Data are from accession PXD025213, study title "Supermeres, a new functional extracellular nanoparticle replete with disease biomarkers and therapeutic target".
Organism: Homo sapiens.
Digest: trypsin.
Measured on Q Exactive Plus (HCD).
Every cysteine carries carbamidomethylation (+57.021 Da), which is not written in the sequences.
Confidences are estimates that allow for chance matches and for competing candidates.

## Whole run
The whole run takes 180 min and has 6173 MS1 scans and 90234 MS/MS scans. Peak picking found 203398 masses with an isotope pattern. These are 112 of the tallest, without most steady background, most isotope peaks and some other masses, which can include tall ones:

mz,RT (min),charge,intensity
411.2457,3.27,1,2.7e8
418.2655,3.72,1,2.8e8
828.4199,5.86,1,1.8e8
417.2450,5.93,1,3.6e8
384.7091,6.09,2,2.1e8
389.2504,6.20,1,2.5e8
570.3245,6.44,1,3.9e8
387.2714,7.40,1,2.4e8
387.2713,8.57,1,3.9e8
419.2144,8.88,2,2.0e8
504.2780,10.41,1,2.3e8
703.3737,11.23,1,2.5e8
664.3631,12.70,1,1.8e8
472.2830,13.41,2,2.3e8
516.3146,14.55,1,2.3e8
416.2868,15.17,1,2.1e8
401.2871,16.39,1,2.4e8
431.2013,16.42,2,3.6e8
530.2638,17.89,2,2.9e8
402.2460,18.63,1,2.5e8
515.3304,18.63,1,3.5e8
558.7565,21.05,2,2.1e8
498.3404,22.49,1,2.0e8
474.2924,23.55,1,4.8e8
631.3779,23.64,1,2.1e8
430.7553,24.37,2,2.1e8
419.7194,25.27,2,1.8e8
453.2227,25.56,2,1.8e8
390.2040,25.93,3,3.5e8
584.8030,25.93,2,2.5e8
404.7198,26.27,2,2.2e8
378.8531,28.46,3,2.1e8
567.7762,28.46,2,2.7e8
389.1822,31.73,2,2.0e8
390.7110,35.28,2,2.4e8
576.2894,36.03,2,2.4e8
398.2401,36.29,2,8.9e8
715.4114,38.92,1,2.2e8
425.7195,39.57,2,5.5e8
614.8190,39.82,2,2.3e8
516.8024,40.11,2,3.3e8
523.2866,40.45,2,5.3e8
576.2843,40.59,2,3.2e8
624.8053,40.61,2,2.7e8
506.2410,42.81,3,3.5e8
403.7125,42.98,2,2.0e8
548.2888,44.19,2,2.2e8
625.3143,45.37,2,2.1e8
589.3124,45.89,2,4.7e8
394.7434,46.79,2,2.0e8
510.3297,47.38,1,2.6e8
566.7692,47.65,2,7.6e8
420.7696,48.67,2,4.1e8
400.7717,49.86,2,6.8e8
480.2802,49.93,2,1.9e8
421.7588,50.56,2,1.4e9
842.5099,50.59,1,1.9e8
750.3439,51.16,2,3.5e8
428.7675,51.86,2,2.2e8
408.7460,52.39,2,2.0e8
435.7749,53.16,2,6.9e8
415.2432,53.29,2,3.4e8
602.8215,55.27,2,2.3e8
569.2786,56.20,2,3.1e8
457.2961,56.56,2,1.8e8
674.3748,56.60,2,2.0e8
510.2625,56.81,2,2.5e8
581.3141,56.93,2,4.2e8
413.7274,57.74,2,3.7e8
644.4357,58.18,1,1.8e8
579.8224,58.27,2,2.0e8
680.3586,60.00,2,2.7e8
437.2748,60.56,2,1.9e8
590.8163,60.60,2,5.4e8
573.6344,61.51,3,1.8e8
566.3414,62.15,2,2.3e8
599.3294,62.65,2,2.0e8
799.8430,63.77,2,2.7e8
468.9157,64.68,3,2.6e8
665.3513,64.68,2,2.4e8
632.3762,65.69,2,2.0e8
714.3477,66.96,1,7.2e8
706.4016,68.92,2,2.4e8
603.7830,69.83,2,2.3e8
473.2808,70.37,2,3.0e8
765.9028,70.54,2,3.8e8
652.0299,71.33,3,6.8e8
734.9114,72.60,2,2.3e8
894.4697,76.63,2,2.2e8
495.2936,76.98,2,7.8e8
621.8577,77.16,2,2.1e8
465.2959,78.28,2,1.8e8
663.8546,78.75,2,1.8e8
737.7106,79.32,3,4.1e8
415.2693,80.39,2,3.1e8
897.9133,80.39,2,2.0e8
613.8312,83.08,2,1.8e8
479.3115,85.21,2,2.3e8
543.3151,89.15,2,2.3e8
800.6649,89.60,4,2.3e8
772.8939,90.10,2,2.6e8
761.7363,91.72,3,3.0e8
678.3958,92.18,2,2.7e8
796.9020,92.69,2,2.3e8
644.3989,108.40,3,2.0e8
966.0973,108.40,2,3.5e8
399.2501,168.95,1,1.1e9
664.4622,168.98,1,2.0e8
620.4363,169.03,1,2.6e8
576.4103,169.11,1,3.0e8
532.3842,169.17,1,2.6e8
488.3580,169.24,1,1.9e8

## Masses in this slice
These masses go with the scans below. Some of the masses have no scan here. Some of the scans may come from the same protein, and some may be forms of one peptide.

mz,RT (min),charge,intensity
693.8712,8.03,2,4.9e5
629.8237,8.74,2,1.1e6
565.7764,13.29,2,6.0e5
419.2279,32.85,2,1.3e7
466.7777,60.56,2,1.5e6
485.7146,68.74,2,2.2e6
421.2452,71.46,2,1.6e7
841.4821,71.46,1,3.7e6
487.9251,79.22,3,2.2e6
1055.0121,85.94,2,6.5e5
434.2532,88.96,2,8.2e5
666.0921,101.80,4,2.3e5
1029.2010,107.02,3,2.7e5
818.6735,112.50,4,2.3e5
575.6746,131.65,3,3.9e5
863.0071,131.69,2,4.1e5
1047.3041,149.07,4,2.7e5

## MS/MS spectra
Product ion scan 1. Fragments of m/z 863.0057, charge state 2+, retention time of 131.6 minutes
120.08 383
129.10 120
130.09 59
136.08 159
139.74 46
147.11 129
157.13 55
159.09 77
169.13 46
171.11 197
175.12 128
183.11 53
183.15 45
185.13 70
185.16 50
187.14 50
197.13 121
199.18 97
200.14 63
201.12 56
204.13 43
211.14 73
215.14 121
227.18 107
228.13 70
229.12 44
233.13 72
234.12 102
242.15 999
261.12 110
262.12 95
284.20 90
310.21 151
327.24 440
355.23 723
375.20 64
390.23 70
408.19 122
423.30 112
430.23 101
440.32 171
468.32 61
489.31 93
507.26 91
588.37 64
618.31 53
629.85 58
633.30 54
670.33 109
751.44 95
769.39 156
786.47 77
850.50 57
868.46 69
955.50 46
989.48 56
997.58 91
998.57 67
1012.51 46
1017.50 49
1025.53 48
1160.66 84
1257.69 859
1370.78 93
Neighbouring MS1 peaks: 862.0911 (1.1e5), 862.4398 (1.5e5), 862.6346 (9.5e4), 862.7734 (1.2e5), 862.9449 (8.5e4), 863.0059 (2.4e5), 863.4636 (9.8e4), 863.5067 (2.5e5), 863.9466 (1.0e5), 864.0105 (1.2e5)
Shortlist:
1) IGALLPYFVYVVSGVK 0.99
Protein: TAF6-like RNA polymerase II p300/CBP-associated factor-associated factor 65 kDa subunit 6L (TAF6L, Q9Y6J9)
Peak assignments:
120.08 383 imm F
129.10 120 y1-18
130.09 59 y1-17
136.08 159 imm Y
139.74 46 ?
147.11 129 y1
157.13 55 internal AL-28
159.09 77 ?
169.13 46 ?
171.11 197 b2
175.12 128 ?
183.11 53 ?
183.15 45 internal LP-28
185.13 70 internal AL
185.16 50 ?
187.14 50 ?
197.13 121 ?
199.18 97 internal LL-28
200.14 63 ?
201.12 56 ?
204.13 43 ?
211.14 73 internal LP
215.14 121 ?
227.18 107 internal LL
228.13 70 ?
229.12 44 ?
233.13 72 internal PY-28
234.12 102 ?
242.15 999 b3
261.12 110 internal PY
262.12 95 ?
284.20 90 ?
310.21 151 ?
327.24 440 a4
355.23 723 b4
375.20 64 ?
390.23 70 y4
408.19 122 internal PYF
423.30 112 ?
430.23 101 ?
440.32 171 a5
468.32 61 b5
489.31 93 y5
507.26 91 internal PYFV
588.37 64 y6
618.31 53 ?
629.85 58 ?
633.30 54 ?
670.33 109 internal PYFVY
751.44 95 y7
769.39 156 internal PYFVYV
786.47 77 ?
850.50 57 y8
868.46 69 ?
955.50 46 ?
989.48 56 ?
997.58 91 y9
998.57 67 ?
1012.51 46 ?
1017.50 49 ?
1025.53 48 ?
1160.66 84 ?
1257.69 859 y11
1370.78 93 y12
Probably co-isolated: NFLTFLEELSTPEGK, charge 2, m/z 862.95; its peaks: y2 204.13, b2 262.12, b3 375.20, y4 430.23, y6 618.31, y9 989.48

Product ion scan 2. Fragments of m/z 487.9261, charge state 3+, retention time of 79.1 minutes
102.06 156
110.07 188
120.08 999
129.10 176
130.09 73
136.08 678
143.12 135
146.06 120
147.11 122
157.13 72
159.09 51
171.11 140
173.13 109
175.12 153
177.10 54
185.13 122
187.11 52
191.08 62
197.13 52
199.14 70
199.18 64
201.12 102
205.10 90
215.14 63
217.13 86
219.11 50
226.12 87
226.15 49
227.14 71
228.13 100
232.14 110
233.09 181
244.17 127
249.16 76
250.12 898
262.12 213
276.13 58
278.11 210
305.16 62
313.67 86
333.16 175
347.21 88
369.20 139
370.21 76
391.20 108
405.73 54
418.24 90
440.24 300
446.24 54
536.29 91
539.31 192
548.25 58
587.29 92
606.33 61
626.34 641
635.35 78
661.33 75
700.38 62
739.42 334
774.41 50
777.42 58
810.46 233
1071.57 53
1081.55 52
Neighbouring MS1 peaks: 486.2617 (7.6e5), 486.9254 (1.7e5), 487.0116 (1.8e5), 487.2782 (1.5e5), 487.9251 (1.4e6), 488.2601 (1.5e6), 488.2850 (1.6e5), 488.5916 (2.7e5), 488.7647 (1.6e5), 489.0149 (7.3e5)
Shortlist:
1) NYLGGFALSVAHGR 0.99
Protein: Tyrosine-protein kinase SYK (SYK, P43405)
Peak assignments:
102.06 156 ?
110.07 188 imm H
120.08 999 imm F
129.10 176 ?
130.09 73 ?
136.08 678 imm Y
143.12 135 internal LG-28
146.06 120 ?
147.11 122 ?
157.13 72 internal AL-28
159.09 51 ?
171.11 140 internal LG
173.13 109 internal LS-28
175.12 153 y1
177.10 54 internal GF-28
185.13 122 internal AL
187.11 52 internal SV
191.08 62 ?
197.13 52 ?
199.14 70 ?
199.18 64 ?
201.12 102 internal LS
205.10 90 internal GF
215.14 63 ?
217.13 86 ?
219.11 50 internal FA
226.12 87 ?
226.15 49 ?
227.14 71 ?
228.13 100 internal LGG
232.14 110 y2
233.09 181 ?
244.17 127 ?
249.16 76 ?
250.12 898 a2
262.12 213 internal GGF
276.13 58 internal GFA
278.11 210 b2
305.16 62 y6-17^2+
313.67 86 y6^2+
333.16 175 internal GGFA
347.21 88 ?
369.20 139 y3
370.21 76 y7^2+
391.20 108 b3
405.73 54 y8^2+
418.24 90 ?
440.24 300 y4
446.24 54 ?
536.29 91 y11^2+
539.31 192 y5
548.25 58 ?
587.29 92 ?
606.33 61 ?
626.34 641 y6
635.35 78 ?
661.33 75 ?
700.38 62 ?
739.42 334 y7
774.41 50 ?
777.42 58 ?
810.46 233 y8
1071.57 53 y11
1081.55 52 ?

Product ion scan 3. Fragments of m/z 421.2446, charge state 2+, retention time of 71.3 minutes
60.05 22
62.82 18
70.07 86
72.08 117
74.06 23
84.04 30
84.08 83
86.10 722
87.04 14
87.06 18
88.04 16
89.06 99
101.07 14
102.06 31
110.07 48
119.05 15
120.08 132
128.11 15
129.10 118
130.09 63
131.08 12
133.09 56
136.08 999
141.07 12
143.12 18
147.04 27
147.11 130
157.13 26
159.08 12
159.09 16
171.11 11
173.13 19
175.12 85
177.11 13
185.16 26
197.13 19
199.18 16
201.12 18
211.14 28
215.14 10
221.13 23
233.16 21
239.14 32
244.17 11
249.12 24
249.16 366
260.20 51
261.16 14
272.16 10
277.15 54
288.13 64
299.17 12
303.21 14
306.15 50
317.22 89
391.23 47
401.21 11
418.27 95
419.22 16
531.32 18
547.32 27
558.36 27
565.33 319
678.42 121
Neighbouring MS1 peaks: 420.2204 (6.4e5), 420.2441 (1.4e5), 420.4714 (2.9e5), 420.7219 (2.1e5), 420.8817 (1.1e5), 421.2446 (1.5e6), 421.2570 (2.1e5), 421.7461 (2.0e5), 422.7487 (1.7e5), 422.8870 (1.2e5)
Shortlist:
1) YLFTGLK 0.99
Protein: Ubiquitin carboxyl-terminal hydrolase 14 (USP14, P54578)
Peak assignments:
60.05 22 ?
62.82 18 ?
70.07 86 ?
72.08 117 ?
74.06 23 imm T
84.04 30 ?
84.08 83 imm K-17
86.10 722 imm L/I
87.04 14 ?
87.06 18 ?
88.04 16 ?
89.06 99 ?
101.07 14 ?
102.06 31 ?
110.07 48 ?
119.05 15 ?
120.08 132 imm F
128.11 15 ?
129.10 118 y1-18
130.09 63 y1-17
131.08 12 internal TG-28
133.09 56 ?
136.08 999 imm Y
141.07 12 internal TG-18
143.12 18 internal GL-28
147.04 27 ?
147.11 130 y1
157.13 26 ?
159.08 12 internal TG
159.09 16 ?
171.11 11 internal GL
173.13 19 ?
175.12 85 ?
177.11 13 ?
185.16 26 ?
197.13 19 ?
199.18 16 ?
201.12 18 y4-17^2+
211.14 28 ?
215.14 10 ?
221.13 23 internal FT-28
233.16 21 internal LF-28
239.14 32 ?
244.17 11 ?
249.12 24 internal FT
249.16 366 a2
260.20 51 y2
261.16 14 internal LF
272.16 10 internal TGL
277.15 54 b2
288.13 64 internal FTG-18
299.17 12 ?
303.21 14 ?
306.15 50 internal FTG
317.22 89 y3
391.23 47 ?
401.21 11 ?
418.27 95 y4
419.22 16 ?
531.32 18 ?
547.32 27 y5-18
558.36 27 ?
565.33 319 y5
678.42 121 y6

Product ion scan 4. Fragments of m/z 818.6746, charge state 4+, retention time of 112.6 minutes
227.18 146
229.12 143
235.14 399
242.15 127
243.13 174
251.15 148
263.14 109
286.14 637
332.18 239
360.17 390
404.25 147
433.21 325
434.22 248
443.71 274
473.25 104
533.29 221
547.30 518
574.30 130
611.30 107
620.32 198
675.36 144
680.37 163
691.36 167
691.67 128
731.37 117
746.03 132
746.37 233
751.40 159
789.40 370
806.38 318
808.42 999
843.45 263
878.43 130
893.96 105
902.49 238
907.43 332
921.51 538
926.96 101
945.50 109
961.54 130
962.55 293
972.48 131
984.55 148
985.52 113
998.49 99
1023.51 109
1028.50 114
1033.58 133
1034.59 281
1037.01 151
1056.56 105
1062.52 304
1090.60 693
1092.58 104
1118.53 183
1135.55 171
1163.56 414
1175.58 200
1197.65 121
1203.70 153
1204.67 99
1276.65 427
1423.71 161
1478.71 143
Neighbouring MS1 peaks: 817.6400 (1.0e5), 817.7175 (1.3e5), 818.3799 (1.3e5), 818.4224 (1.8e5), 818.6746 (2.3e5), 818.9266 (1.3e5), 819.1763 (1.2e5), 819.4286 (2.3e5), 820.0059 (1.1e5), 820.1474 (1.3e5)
Shortlist: unidentified

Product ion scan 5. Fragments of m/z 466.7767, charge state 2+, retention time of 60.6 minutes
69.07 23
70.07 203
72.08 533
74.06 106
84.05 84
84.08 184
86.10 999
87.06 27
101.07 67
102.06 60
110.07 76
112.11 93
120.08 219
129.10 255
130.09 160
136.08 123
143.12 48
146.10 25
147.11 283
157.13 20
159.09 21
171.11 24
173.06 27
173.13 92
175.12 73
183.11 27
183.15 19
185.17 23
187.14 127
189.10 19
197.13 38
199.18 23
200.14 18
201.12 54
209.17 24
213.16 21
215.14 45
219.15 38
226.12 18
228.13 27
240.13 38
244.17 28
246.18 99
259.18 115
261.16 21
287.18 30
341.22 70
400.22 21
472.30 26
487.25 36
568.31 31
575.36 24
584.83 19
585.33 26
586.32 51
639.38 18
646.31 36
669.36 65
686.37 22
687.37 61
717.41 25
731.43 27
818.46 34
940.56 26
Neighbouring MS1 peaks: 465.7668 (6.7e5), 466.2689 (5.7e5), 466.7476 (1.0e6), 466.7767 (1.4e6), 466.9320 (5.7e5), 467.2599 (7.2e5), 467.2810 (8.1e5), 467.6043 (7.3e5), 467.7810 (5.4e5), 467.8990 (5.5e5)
Shortlist:
1) [+26.0157]-PLYSVTVK 0.90
Protein: Ubiquitin carboxyl-terminal hydrolase 14 (USP14, P54578)
Peak assignments:
69.07 23 ?
70.07 203 imm P
72.08 533 imm V
74.06 106 imm T
84.05 84 ?
84.08 184 imm K-17
86.10 999 imm L/I
87.06 27 ?
101.07 67 ?
102.06 60 ?
110.07 76 ?
112.11 93 ?
120.08 219 ?
129.10 255 y1-18
130.09 160 y1-17
136.08 123 imm Y
143.12 48 ?
146.10 25 ?
147.11 283 y1
157.13 20 ?
159.09 21 ?
171.11 24 ?
173.06 27 ?
173.13 92 internal VT-28
175.12 73 ?
183.11 27 internal VT-18
183.15 19 ?
185.17 23 ?
187.14 127 ?
189.10 19 ?
197.13 38 ?
199.18 23 ?
200.14 18 ?
201.12 54 internal VT
209.17 24 a2
213.16 21 ?
215.14 45 y4-17^2+
219.15 38 b2-18
226.12 18 ?
228.13 27 ?
240.13 38 ?
244.17 28 ?
246.18 99 y2
259.18 115 ?
261.16 21 ?
287.18 30 ?
341.22 70 ?
400.22 21 b3
472.30 26 ?
487.25 36 b4
568.31 31 b5-18
575.36 24 ?
584.83 19 ?
585.33 26 ?
586.32 51 b5
639.38 18 ?
646.31 36 ?
669.36 65 b6-18
686.37 22 ?
687.37 61 b6
717.41 25 ?
731.43 27 ?
818.46 34 ?
940.56 26 ?

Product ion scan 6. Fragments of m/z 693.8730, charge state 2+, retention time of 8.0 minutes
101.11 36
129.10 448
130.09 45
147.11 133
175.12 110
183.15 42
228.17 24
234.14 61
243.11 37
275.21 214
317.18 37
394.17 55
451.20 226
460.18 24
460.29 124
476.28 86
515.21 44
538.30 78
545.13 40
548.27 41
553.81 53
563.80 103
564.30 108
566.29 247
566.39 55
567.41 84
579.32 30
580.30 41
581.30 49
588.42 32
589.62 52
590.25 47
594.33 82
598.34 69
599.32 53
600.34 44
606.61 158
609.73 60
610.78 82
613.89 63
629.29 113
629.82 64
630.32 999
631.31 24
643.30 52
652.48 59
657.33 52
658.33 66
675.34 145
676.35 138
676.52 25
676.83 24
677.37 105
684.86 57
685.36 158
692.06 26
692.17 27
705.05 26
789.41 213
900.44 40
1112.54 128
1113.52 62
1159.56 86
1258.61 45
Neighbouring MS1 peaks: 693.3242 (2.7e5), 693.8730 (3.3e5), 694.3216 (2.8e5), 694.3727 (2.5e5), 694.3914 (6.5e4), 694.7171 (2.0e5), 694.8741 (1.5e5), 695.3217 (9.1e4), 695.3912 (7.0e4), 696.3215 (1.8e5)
Shortlist:
1) KVNQQPNTSDKK 0.90
Protein: Ubiquitin carboxyl-terminal hydrolase 14 (USP14, P54578)
Peak assignments:
101.11 36 a1
129.10 448 y1-18
130.09 45 y1-17
147.11 133 y1
175.12 110 ?
183.15 42 ?
228.17 24 b2
234.14 61 ?
243.11 37 ?
275.21 214 y2
317.18 37 ?
394.17 55 ?
451.20 226 ?
460.18 24 ?
460.29 124 ?
476.28 86 ?
515.21 44 ?
538.30 78 ?
545.13 40 ?
548.27 41 ?
553.81 53 ?
563.80 103 ?
564.30 108 ?
566.29 247 ?
566.39 55 ?
567.41 84 ?
579.32 30 ?
580.30 41 y10^2+
581.30 49 b5-17
588.42 32 ?
589.62 52 ?
590.25 47 ?
594.33 82 ?
598.34 69 b5
599.32 53 ?
600.34 44 ?
606.61 158 ?
609.73 60 ?
610.78 82 ?
613.89 63 ?
629.29 113 ?
629.82 64 y11^2+
630.32 999 ?
631.31 24 ?
643.30 52 ?
652.48 59 ?
657.33 52 ?
658.33 66 ?
675.34 145 y6-17
676.35 138 ?
676.52 25 ?
676.83 24 ?
677.37 105 b6-18
684.86 57 precursor-18^2+
685.36 158 precursor-17^2+
692.06 26 ?
692.17 27 ?
705.05 26 ?
789.41 213 y7
900.44 40 y8-17
1112.54 128 b10
1113.52 62 ?
1159.56 86 y10
1258.61 45 ?

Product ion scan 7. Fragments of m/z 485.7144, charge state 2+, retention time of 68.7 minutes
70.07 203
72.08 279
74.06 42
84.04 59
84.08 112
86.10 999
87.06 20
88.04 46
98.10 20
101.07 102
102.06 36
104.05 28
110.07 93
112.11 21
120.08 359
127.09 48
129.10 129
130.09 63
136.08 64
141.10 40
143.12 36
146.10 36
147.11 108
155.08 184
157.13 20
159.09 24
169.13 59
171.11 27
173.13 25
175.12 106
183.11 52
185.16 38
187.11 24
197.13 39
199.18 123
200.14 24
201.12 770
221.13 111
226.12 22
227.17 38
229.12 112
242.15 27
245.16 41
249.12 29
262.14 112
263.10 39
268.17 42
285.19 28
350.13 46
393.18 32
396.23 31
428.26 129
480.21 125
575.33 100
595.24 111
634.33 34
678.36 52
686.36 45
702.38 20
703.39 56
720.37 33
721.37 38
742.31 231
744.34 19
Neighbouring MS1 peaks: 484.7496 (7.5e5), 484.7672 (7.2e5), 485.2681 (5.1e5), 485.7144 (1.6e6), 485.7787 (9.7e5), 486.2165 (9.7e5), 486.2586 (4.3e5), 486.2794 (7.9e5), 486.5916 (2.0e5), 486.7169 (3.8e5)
Shortlist:
1) DLFDSMDK 0.99
Protein: Ubiquitin carboxyl-terminal hydrolase 14 (USP14, P54578)
Peak assignments:
70.07 203 ?
72.08 279 ?
74.06 42 ?
84.04 59 ?
84.08 112 imm K-17
86.10 999 imm L/I
87.06 20 ?
88.04 46 a1
98.10 20 ?
101.07 102 ?
102.06 36 ?
104.05 28 imm M
110.07 93 ?
112.11 21 ?
120.08 359 imm F
127.09 48 ?
129.10 129 y1-18
130.09 63 y1-17
136.08 64 ?
141.10 40 ?
143.12 36 ?
146.10 36 ?
147.11 108 y1
155.08 184 ?
157.13 20 ?
159.09 24 ?
169.13 59 ?
171.11 27 ?
173.13 25 ?
175.12 106 ?
183.11 52 ?
185.16 38 ?
187.11 24 ?
197.13 39 ?
199.18 123 ?
200.14 24 ?
201.12 770 a2
221.13 111 ?
226.12 22 ?
227.17 38 ?
229.12 112 b2
242.15 27 ?
245.16 41 ?
249.12 29 ?
262.14 112 y2
263.10 39 internal FD
268.17 42 ?
285.19 28 ?
350.13 46 internal FDS
393.18 32 y3
396.23 31 ?
428.26 129 ?
480.21 125 y4
575.33 100 ?
595.24 111 y5
634.33 34 ?
678.36 52 ?
686.36 45 ?
702.38 20 ?
703.39 56 ?
720.37 33 ?
721.37 38 ?
742.31 231 y6
744.34 19 ?

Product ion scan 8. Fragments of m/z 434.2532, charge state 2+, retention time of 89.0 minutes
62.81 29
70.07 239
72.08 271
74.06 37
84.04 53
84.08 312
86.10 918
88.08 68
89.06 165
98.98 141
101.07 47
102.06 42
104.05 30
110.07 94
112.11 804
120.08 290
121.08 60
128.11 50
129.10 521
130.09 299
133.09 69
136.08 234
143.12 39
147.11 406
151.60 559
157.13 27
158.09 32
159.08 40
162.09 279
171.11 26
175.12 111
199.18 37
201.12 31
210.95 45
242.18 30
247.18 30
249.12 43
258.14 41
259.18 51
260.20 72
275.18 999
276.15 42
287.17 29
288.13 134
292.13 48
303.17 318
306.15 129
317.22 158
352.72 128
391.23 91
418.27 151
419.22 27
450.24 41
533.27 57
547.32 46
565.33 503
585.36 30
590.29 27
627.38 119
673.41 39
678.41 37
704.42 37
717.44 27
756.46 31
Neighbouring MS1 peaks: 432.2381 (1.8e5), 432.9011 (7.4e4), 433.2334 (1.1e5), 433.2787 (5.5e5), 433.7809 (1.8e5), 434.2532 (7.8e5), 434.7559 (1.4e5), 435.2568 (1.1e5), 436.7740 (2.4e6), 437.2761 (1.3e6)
Shortlist: no peptide assigned

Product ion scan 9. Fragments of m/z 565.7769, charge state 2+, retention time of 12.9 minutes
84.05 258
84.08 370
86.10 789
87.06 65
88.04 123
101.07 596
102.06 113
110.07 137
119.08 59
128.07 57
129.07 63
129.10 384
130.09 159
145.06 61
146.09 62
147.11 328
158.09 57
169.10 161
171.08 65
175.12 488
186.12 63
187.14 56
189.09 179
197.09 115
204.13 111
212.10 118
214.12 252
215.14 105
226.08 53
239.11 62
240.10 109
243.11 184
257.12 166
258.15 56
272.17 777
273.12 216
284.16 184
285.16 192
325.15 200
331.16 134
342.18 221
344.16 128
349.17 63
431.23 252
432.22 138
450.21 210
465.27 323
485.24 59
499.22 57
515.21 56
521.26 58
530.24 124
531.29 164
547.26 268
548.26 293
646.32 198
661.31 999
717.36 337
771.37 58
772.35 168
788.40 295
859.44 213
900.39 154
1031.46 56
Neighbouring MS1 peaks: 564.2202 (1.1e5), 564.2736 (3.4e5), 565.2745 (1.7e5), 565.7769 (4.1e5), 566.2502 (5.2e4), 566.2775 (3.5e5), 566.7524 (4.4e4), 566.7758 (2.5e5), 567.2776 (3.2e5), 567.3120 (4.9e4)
Shortlist:
1) VNQQPNTSDK 0.99
Protein: Ubiquitin carboxyl-terminal hydrolase 14 (USP14, P54578)
Peak assignments:
84.05 258 imm Q-17
84.08 370 imm K-17
86.10 789 ?
87.06 65 imm N
88.04 123 imm D
101.07 596 imm Q
102.06 113 ?
110.07 137 ?
119.08 59 ?
128.07 57 ?
129.07 63 ?
129.10 384 y1-18
130.09 159 y1-17
145.06 61 ?
146.09 62 ?
147.11 328 y1
158.09 57 ?
169.10 161 ?
171.08 65 ?
175.12 488 ?
186.12 63 a2
187.14 56 ?
189.09 179 ?
197.09 115 b2-17
204.13 111 ?
212.10 118 ?
214.12 252 b2
215.14 105 ?
226.08 53 ?
239.11 62 ?
240.10 109 ?
243.11 184 ?
257.12 166 ?
258.15 56 ?
272.17 777 ?
273.12 216 ?
284.16 184 ?
285.16 192 ?
325.15 200 b3-17
331.16 134 y6^2+
342.18 221 b3
344.16 128 ?
349.17 63 y3
431.23 252 ?
432.22 138 ?
450.21 210 ?
465.27 323 ?
485.24 59 ?
499.22 57 ?
515.21 56 internal PNTSD
521.26 58 ?
530.24 124 ?
531.29 164 ?
547.26 268 ?
548.26 293 ?
646.32 198 ?
661.31 999 y6
717.36 337 ?
771.37 58 y7-18
772.35 168 y7-17
788.40 295 ?
859.44 213 ?
900.39 154 y8-17
1031.46 56 y9

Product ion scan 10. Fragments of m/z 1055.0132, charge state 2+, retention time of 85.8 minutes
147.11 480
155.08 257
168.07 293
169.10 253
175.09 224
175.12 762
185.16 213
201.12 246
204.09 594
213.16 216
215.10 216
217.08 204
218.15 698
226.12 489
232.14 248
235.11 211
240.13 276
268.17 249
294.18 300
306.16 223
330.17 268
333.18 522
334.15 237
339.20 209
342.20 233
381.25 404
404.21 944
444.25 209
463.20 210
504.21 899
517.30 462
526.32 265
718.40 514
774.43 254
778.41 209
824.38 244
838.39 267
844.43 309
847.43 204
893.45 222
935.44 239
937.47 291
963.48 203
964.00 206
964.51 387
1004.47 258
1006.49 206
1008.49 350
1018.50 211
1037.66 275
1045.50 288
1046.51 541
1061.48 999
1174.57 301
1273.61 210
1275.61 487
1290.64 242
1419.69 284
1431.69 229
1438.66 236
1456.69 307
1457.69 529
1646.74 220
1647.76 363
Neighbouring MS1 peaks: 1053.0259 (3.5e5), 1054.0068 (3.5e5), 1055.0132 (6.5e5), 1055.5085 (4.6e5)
Shortlist:
1) EKFEGVELNTDEPPMVFK 0.90
Protein: Ubiquitin carboxyl-terminal hydrolase 14 (USP14, P54578)
Peak assignments:
147.11 480 y1
155.08 257 ?
168.07 293 ?
169.10 253 ?
175.09 224 ?
175.12 762 ?
185.16 213 ?
201.12 246 ?
204.09 594 ?
213.16 216 ?
215.10 216 ?
217.08 204 ?
218.15 698 ?
226.12 489 ?
232.14 248 ?
235.11 211 ?
240.13 276 b2-18
268.17 249 ?
294.18 300 y2
306.16 223 ?
330.17 268 ?
333.18 522 ?
334.15 237 ?
339.20 209 ?
342.20 233 ?
381.25 404 ?
404.21 944 ?
444.25 209 ?
463.20 210 ?
504.21 899 ?
517.30 462 ?
526.32 265 ?
718.40 514 y6
774.43 254 ?
778.41 209 ?
824.38 244 ?
838.39 267 ?
844.43 309 ?
847.43 204 y7
893.45 222 ?
935.44 239 ?
937.47 291 ?
963.48 203 ?
964.00 206 ?
964.51 387 ?
1004.47 258 ?
1006.49 206 ?
1008.49 350 ?
1018.50 211 ?
1037.66 275 ?
1045.50 288 y9-18
1046.51 541 b9
1061.48 999 ?
1174.57 301 ?
1273.61 210 y11-17
1275.61 487 ?
1290.64 242 y11
1419.69 284 y12
1431.69 229 ?
1438.66 236 ?
1456.69 307 ?
1457.69 529 ?
1646.74 220 ?
1647.76 363 ?

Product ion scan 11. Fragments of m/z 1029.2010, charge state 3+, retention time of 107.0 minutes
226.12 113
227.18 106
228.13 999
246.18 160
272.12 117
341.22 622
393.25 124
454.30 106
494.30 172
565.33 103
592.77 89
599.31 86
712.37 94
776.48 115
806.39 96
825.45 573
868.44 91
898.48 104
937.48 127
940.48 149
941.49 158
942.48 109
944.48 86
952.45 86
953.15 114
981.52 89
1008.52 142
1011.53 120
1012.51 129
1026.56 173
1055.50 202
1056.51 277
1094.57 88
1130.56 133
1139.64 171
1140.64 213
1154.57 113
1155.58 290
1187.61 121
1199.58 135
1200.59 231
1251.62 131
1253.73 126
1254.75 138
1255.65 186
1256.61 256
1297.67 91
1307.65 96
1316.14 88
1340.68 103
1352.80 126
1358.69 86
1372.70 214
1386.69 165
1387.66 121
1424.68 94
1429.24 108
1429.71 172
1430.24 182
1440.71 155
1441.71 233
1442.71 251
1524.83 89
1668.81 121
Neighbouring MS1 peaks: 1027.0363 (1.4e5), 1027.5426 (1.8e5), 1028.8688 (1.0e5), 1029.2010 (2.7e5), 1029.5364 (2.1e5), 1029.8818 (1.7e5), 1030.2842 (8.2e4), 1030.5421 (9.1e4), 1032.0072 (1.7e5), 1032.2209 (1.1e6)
Shortlist: no reliable match

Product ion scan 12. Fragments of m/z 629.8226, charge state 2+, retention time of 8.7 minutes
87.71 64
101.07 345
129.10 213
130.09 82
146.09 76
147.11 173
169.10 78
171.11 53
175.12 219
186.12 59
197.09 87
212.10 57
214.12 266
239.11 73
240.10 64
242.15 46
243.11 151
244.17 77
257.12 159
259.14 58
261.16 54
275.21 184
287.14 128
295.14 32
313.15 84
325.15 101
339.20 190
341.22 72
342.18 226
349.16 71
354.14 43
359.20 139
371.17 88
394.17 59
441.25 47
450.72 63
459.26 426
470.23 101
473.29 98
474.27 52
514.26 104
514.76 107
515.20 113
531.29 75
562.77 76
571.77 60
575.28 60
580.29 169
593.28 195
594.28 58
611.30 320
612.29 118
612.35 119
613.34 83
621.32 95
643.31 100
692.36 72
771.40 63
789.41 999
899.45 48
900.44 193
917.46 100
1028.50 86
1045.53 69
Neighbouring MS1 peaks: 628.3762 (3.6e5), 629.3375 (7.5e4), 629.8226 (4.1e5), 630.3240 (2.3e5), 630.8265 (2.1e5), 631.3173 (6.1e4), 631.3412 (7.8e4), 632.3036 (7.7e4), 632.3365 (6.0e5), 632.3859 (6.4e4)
Compared with scan 9, this peptide measures about 128.09 Da heavier. The peaks in common include that scan's b2, b3 and y1. Moved by the same mass: scan 9's y6 to 789.41 (y7 here).
Shortlist:
1) VNQQPNTSDKK 0.99
Protein: Ubiquitin carboxyl-terminal hydrolase 14 (USP14, P54578)
Peak assignments:
87.71 64 ?
101.07 345 imm Q
129.10 213 y1-18
130.09 82 y1-17
146.09 76 ?
147.11 173 y1
169.10 78 ?
171.11 53 ?
175.12 219 ?
186.12 59 a2
197.09 87 b2-17
212.10 57 internal PN
214.12 266 b2
239.11 73 ?
240.10 64 ?
242.15 46 ?
243.11 151 internal NQ
244.17 77 ?
257.12 159 internal QQ
259.14 58 ?
261.16 54 ?
275.21 184 y2
287.14 128 ?
295.14 32 internal PNT-18
313.15 84 internal PNT
325.15 101 b3-17
339.20 190 ?
341.22 72 ?
342.18 226 b3
349.16 71 ?
354.14 43 ?
359.20 139 ?
371.17 88 internal NQQ
394.17 59 ?
441.25 47 ?
450.72 63 y8-17^2+
459.26 426 y4-18
470.23 101 b4
473.29 98 ?
474.27 52 ?
514.26 104 y9-18^2+
514.76 107 y9-17^2+
515.20 113 ?
531.29 75 ?
562.77 76 ?
571.77 60 y10-17^2+
575.28 60 ?
580.29 169 y10^2+
593.28 195 ?
594.28 58 ?
611.30 320 ?
612.29 118 ?
612.35 119 ?
613.34 83 ?
621.32 95 ?
643.31 100 internal PNTSDK
692.36 72 y6
771.40 63 y7-18
789.41 999 y7
899.45 48 ?
900.44 193 y8-17
917.46 100 y8
1028.50 86 y9-17
1045.53 69 y9

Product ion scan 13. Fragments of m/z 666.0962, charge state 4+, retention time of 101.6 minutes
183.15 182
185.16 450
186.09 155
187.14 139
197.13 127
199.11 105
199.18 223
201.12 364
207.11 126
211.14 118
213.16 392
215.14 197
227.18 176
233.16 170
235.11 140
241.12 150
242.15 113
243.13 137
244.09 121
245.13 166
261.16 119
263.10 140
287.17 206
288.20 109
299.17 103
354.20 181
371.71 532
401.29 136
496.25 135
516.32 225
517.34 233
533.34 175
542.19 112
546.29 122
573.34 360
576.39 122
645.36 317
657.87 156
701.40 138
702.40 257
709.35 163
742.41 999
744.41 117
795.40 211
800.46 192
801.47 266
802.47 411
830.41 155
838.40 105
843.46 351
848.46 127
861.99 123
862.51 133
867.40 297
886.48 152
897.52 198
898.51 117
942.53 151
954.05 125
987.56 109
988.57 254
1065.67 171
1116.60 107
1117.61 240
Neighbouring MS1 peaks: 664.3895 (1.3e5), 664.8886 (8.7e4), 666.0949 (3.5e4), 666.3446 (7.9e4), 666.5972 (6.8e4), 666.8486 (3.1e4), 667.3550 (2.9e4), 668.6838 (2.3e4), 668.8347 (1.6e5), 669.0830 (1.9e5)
Shortlist:
1) QDEWIKFDDDKVSIVTPEDILR 0.90
Protein: Ubiquitin carboxyl-terminal hydrolase 14 (USP14, P54578)
Peak assignments:
183.15 182 ?
185.16 450 ?
186.09 155 ?
187.14 139 ?
197.13 127 ?
199.11 105 ?
199.18 223 ?
201.12 364 ?
207.11 126 ?
211.14 118 ?
213.16 392 ?
215.14 197 ?
227.18 176 ?
233.16 170 ?
235.11 140 ?
241.12 150 ?
242.15 113 ?
243.13 137 ?
244.09 121 b2
245.13 166 ?
261.16 119 ?
263.10 140 ?
287.17 206 ?
288.20 109 y2
299.17 103 ?
354.20 181 ?
371.71 532 y6^2+
401.29 136 y3
496.25 135 ?
516.32 225 y4
517.34 233 ?
533.34 175 ?
542.19 112 b4-17
546.29 122 ?
573.34 360 ?
576.39 122 ?
645.36 317 y5
657.87 156 ?
701.40 138 ?
702.40 257 ?
709.35 163 ?
742.41 999 y6
744.41 117 ?
795.40 211 ?
800.46 192 ?
801.47 266 ?
802.47 411 ?
830.41 155 ?
838.40 105 ?
843.46 351 y7
848.46 127 ?
861.99 123 ?
862.51 133 ?
867.40 297 ?
886.48 152 ?
897.52 198 ?
898.51 117 ?
942.53 151 y8
954.05 125 ?
987.56 109 ?
988.57 254 ?
1065.67 171 ?
1116.60 107 ?
1117.61 240 ?

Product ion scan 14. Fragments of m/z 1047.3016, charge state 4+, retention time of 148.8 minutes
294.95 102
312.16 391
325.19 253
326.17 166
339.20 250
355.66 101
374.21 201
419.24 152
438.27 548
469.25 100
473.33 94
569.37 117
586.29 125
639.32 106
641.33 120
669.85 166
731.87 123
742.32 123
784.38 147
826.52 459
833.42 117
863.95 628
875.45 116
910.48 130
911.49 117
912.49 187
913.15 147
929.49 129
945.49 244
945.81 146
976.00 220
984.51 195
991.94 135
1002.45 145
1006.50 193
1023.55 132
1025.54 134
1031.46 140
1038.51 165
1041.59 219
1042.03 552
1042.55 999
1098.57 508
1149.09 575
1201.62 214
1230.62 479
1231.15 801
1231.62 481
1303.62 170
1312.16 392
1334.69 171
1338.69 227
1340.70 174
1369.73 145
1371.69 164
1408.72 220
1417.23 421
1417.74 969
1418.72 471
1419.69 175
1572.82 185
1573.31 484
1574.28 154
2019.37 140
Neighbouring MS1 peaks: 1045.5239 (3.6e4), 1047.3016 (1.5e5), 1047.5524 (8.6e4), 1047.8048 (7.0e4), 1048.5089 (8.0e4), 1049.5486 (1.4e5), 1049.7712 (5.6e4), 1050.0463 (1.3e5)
Shortlist:
1) GVLSVITEELPDVPLYYTLDQLSSTIHCNTPSLLQLR as its M+1 isotope 0.90
Protein: tRNA (guanine(26)-N(2))-dimethyltransferase (TRMT1, Q9NXH9)
Peak assignments:
294.95 102 ?
312.16 391 internal PDV
325.19 253 ?
326.17 166 internal LPD
339.20 250 b4-18
355.66 101 ?
374.21 201 internal PLY
419.24 152 ?
438.27 548 b5-18
469.25 100 ?
473.33 94 ?
569.37 117 b6
586.29 125 ?
639.32 106 ?
641.33 120 ?
669.85 166 y11^2+
731.87 123 ?
742.32 123 ?
784.38 147 ?
826.52 459 y7
833.42 117 ?
863.95 628 y15^2+
875.45 116 ?
910.48 130 b9-18
911.49 117 y16-18^2+
912.49 187 ?
913.15 147 ?
929.49 129 ?
945.49 244 ?
945.81 146 ?
976.00 220 y17-17^2+
984.51 195 y17^2+
991.94 135 ?
1002.45 145 ?
1006.50 193 ?
1023.55 132 b10-18
1025.54 134 ?
1031.46 140 ?
1038.51 165 ?
1041.59 219 b10
1042.03 552 y18^2+
1042.55 999 precursor-18^4+
1098.57 508 y19^2+
1149.09 575 y20^2+
1201.62 214 y10
1230.62 479 y21^2+
1231.15 801 ?
1231.62 481 ?
1303.62 170 ?
1312.16 392 y22^2+
1334.69 171 ?
1338.69 227 y11
1340.70 174 ?
1369.73 145 ?
1371.69 164 ?
1408.72 220 y24-17^2+
1417.23 421 y24^2+
1417.74 969 y24^2+ iso1
1418.72 471 ?
1419.69 175 ?
1572.82 185 b28^2+
1573.31 484 ?
1574.28 154 ?
2019.37 140 ?

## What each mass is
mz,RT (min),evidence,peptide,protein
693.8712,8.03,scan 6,KVNQQPNTSDKK,USP14
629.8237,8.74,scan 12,VNQQPNTSDKK,USP14
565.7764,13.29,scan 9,VNQQPNTSDK,USP14
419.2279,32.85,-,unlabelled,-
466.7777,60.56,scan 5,[+26.0157]-PLYSVTVK,USP14
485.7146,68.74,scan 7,DLFDSMDK,USP14
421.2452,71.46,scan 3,YLFTGLK,USP14
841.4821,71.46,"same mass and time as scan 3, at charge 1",YLFTGLK,USP14
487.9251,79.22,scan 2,NYLGGFALSVAHGR,SYK
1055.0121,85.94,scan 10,EKFEGVELNTDEPPMVFK,USP14
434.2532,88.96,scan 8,unlabelled,-
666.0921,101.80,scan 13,QDEWIKFDDDKVSIVTPEDILR,USP14
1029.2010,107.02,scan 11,unlabelled,-
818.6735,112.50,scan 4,unlabelled,-
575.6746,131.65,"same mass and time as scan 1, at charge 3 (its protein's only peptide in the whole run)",IGALLPYFVYVVSGVK,TAF6L (rests on one peptide)
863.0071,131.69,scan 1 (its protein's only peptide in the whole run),IGALLPYFVYVVSGVK,TAF6L (rests on one peptide)
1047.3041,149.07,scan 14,GVLSVITEELPDVPLYYTLDQLSSTIHCNTPSLLQLR as its M+1 isotope,TRMT1

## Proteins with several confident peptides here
- Scans 3, 5, 6, 7, 9, 10, 12 and 13: 8 peptides of Ubiquitin carboxyl-terminal hydrolase 14 (USP14, P54578). These scans cover residues 2-9, 13-30, 158-165, 285-291, 381-392 and 444-465 of its 494 residues.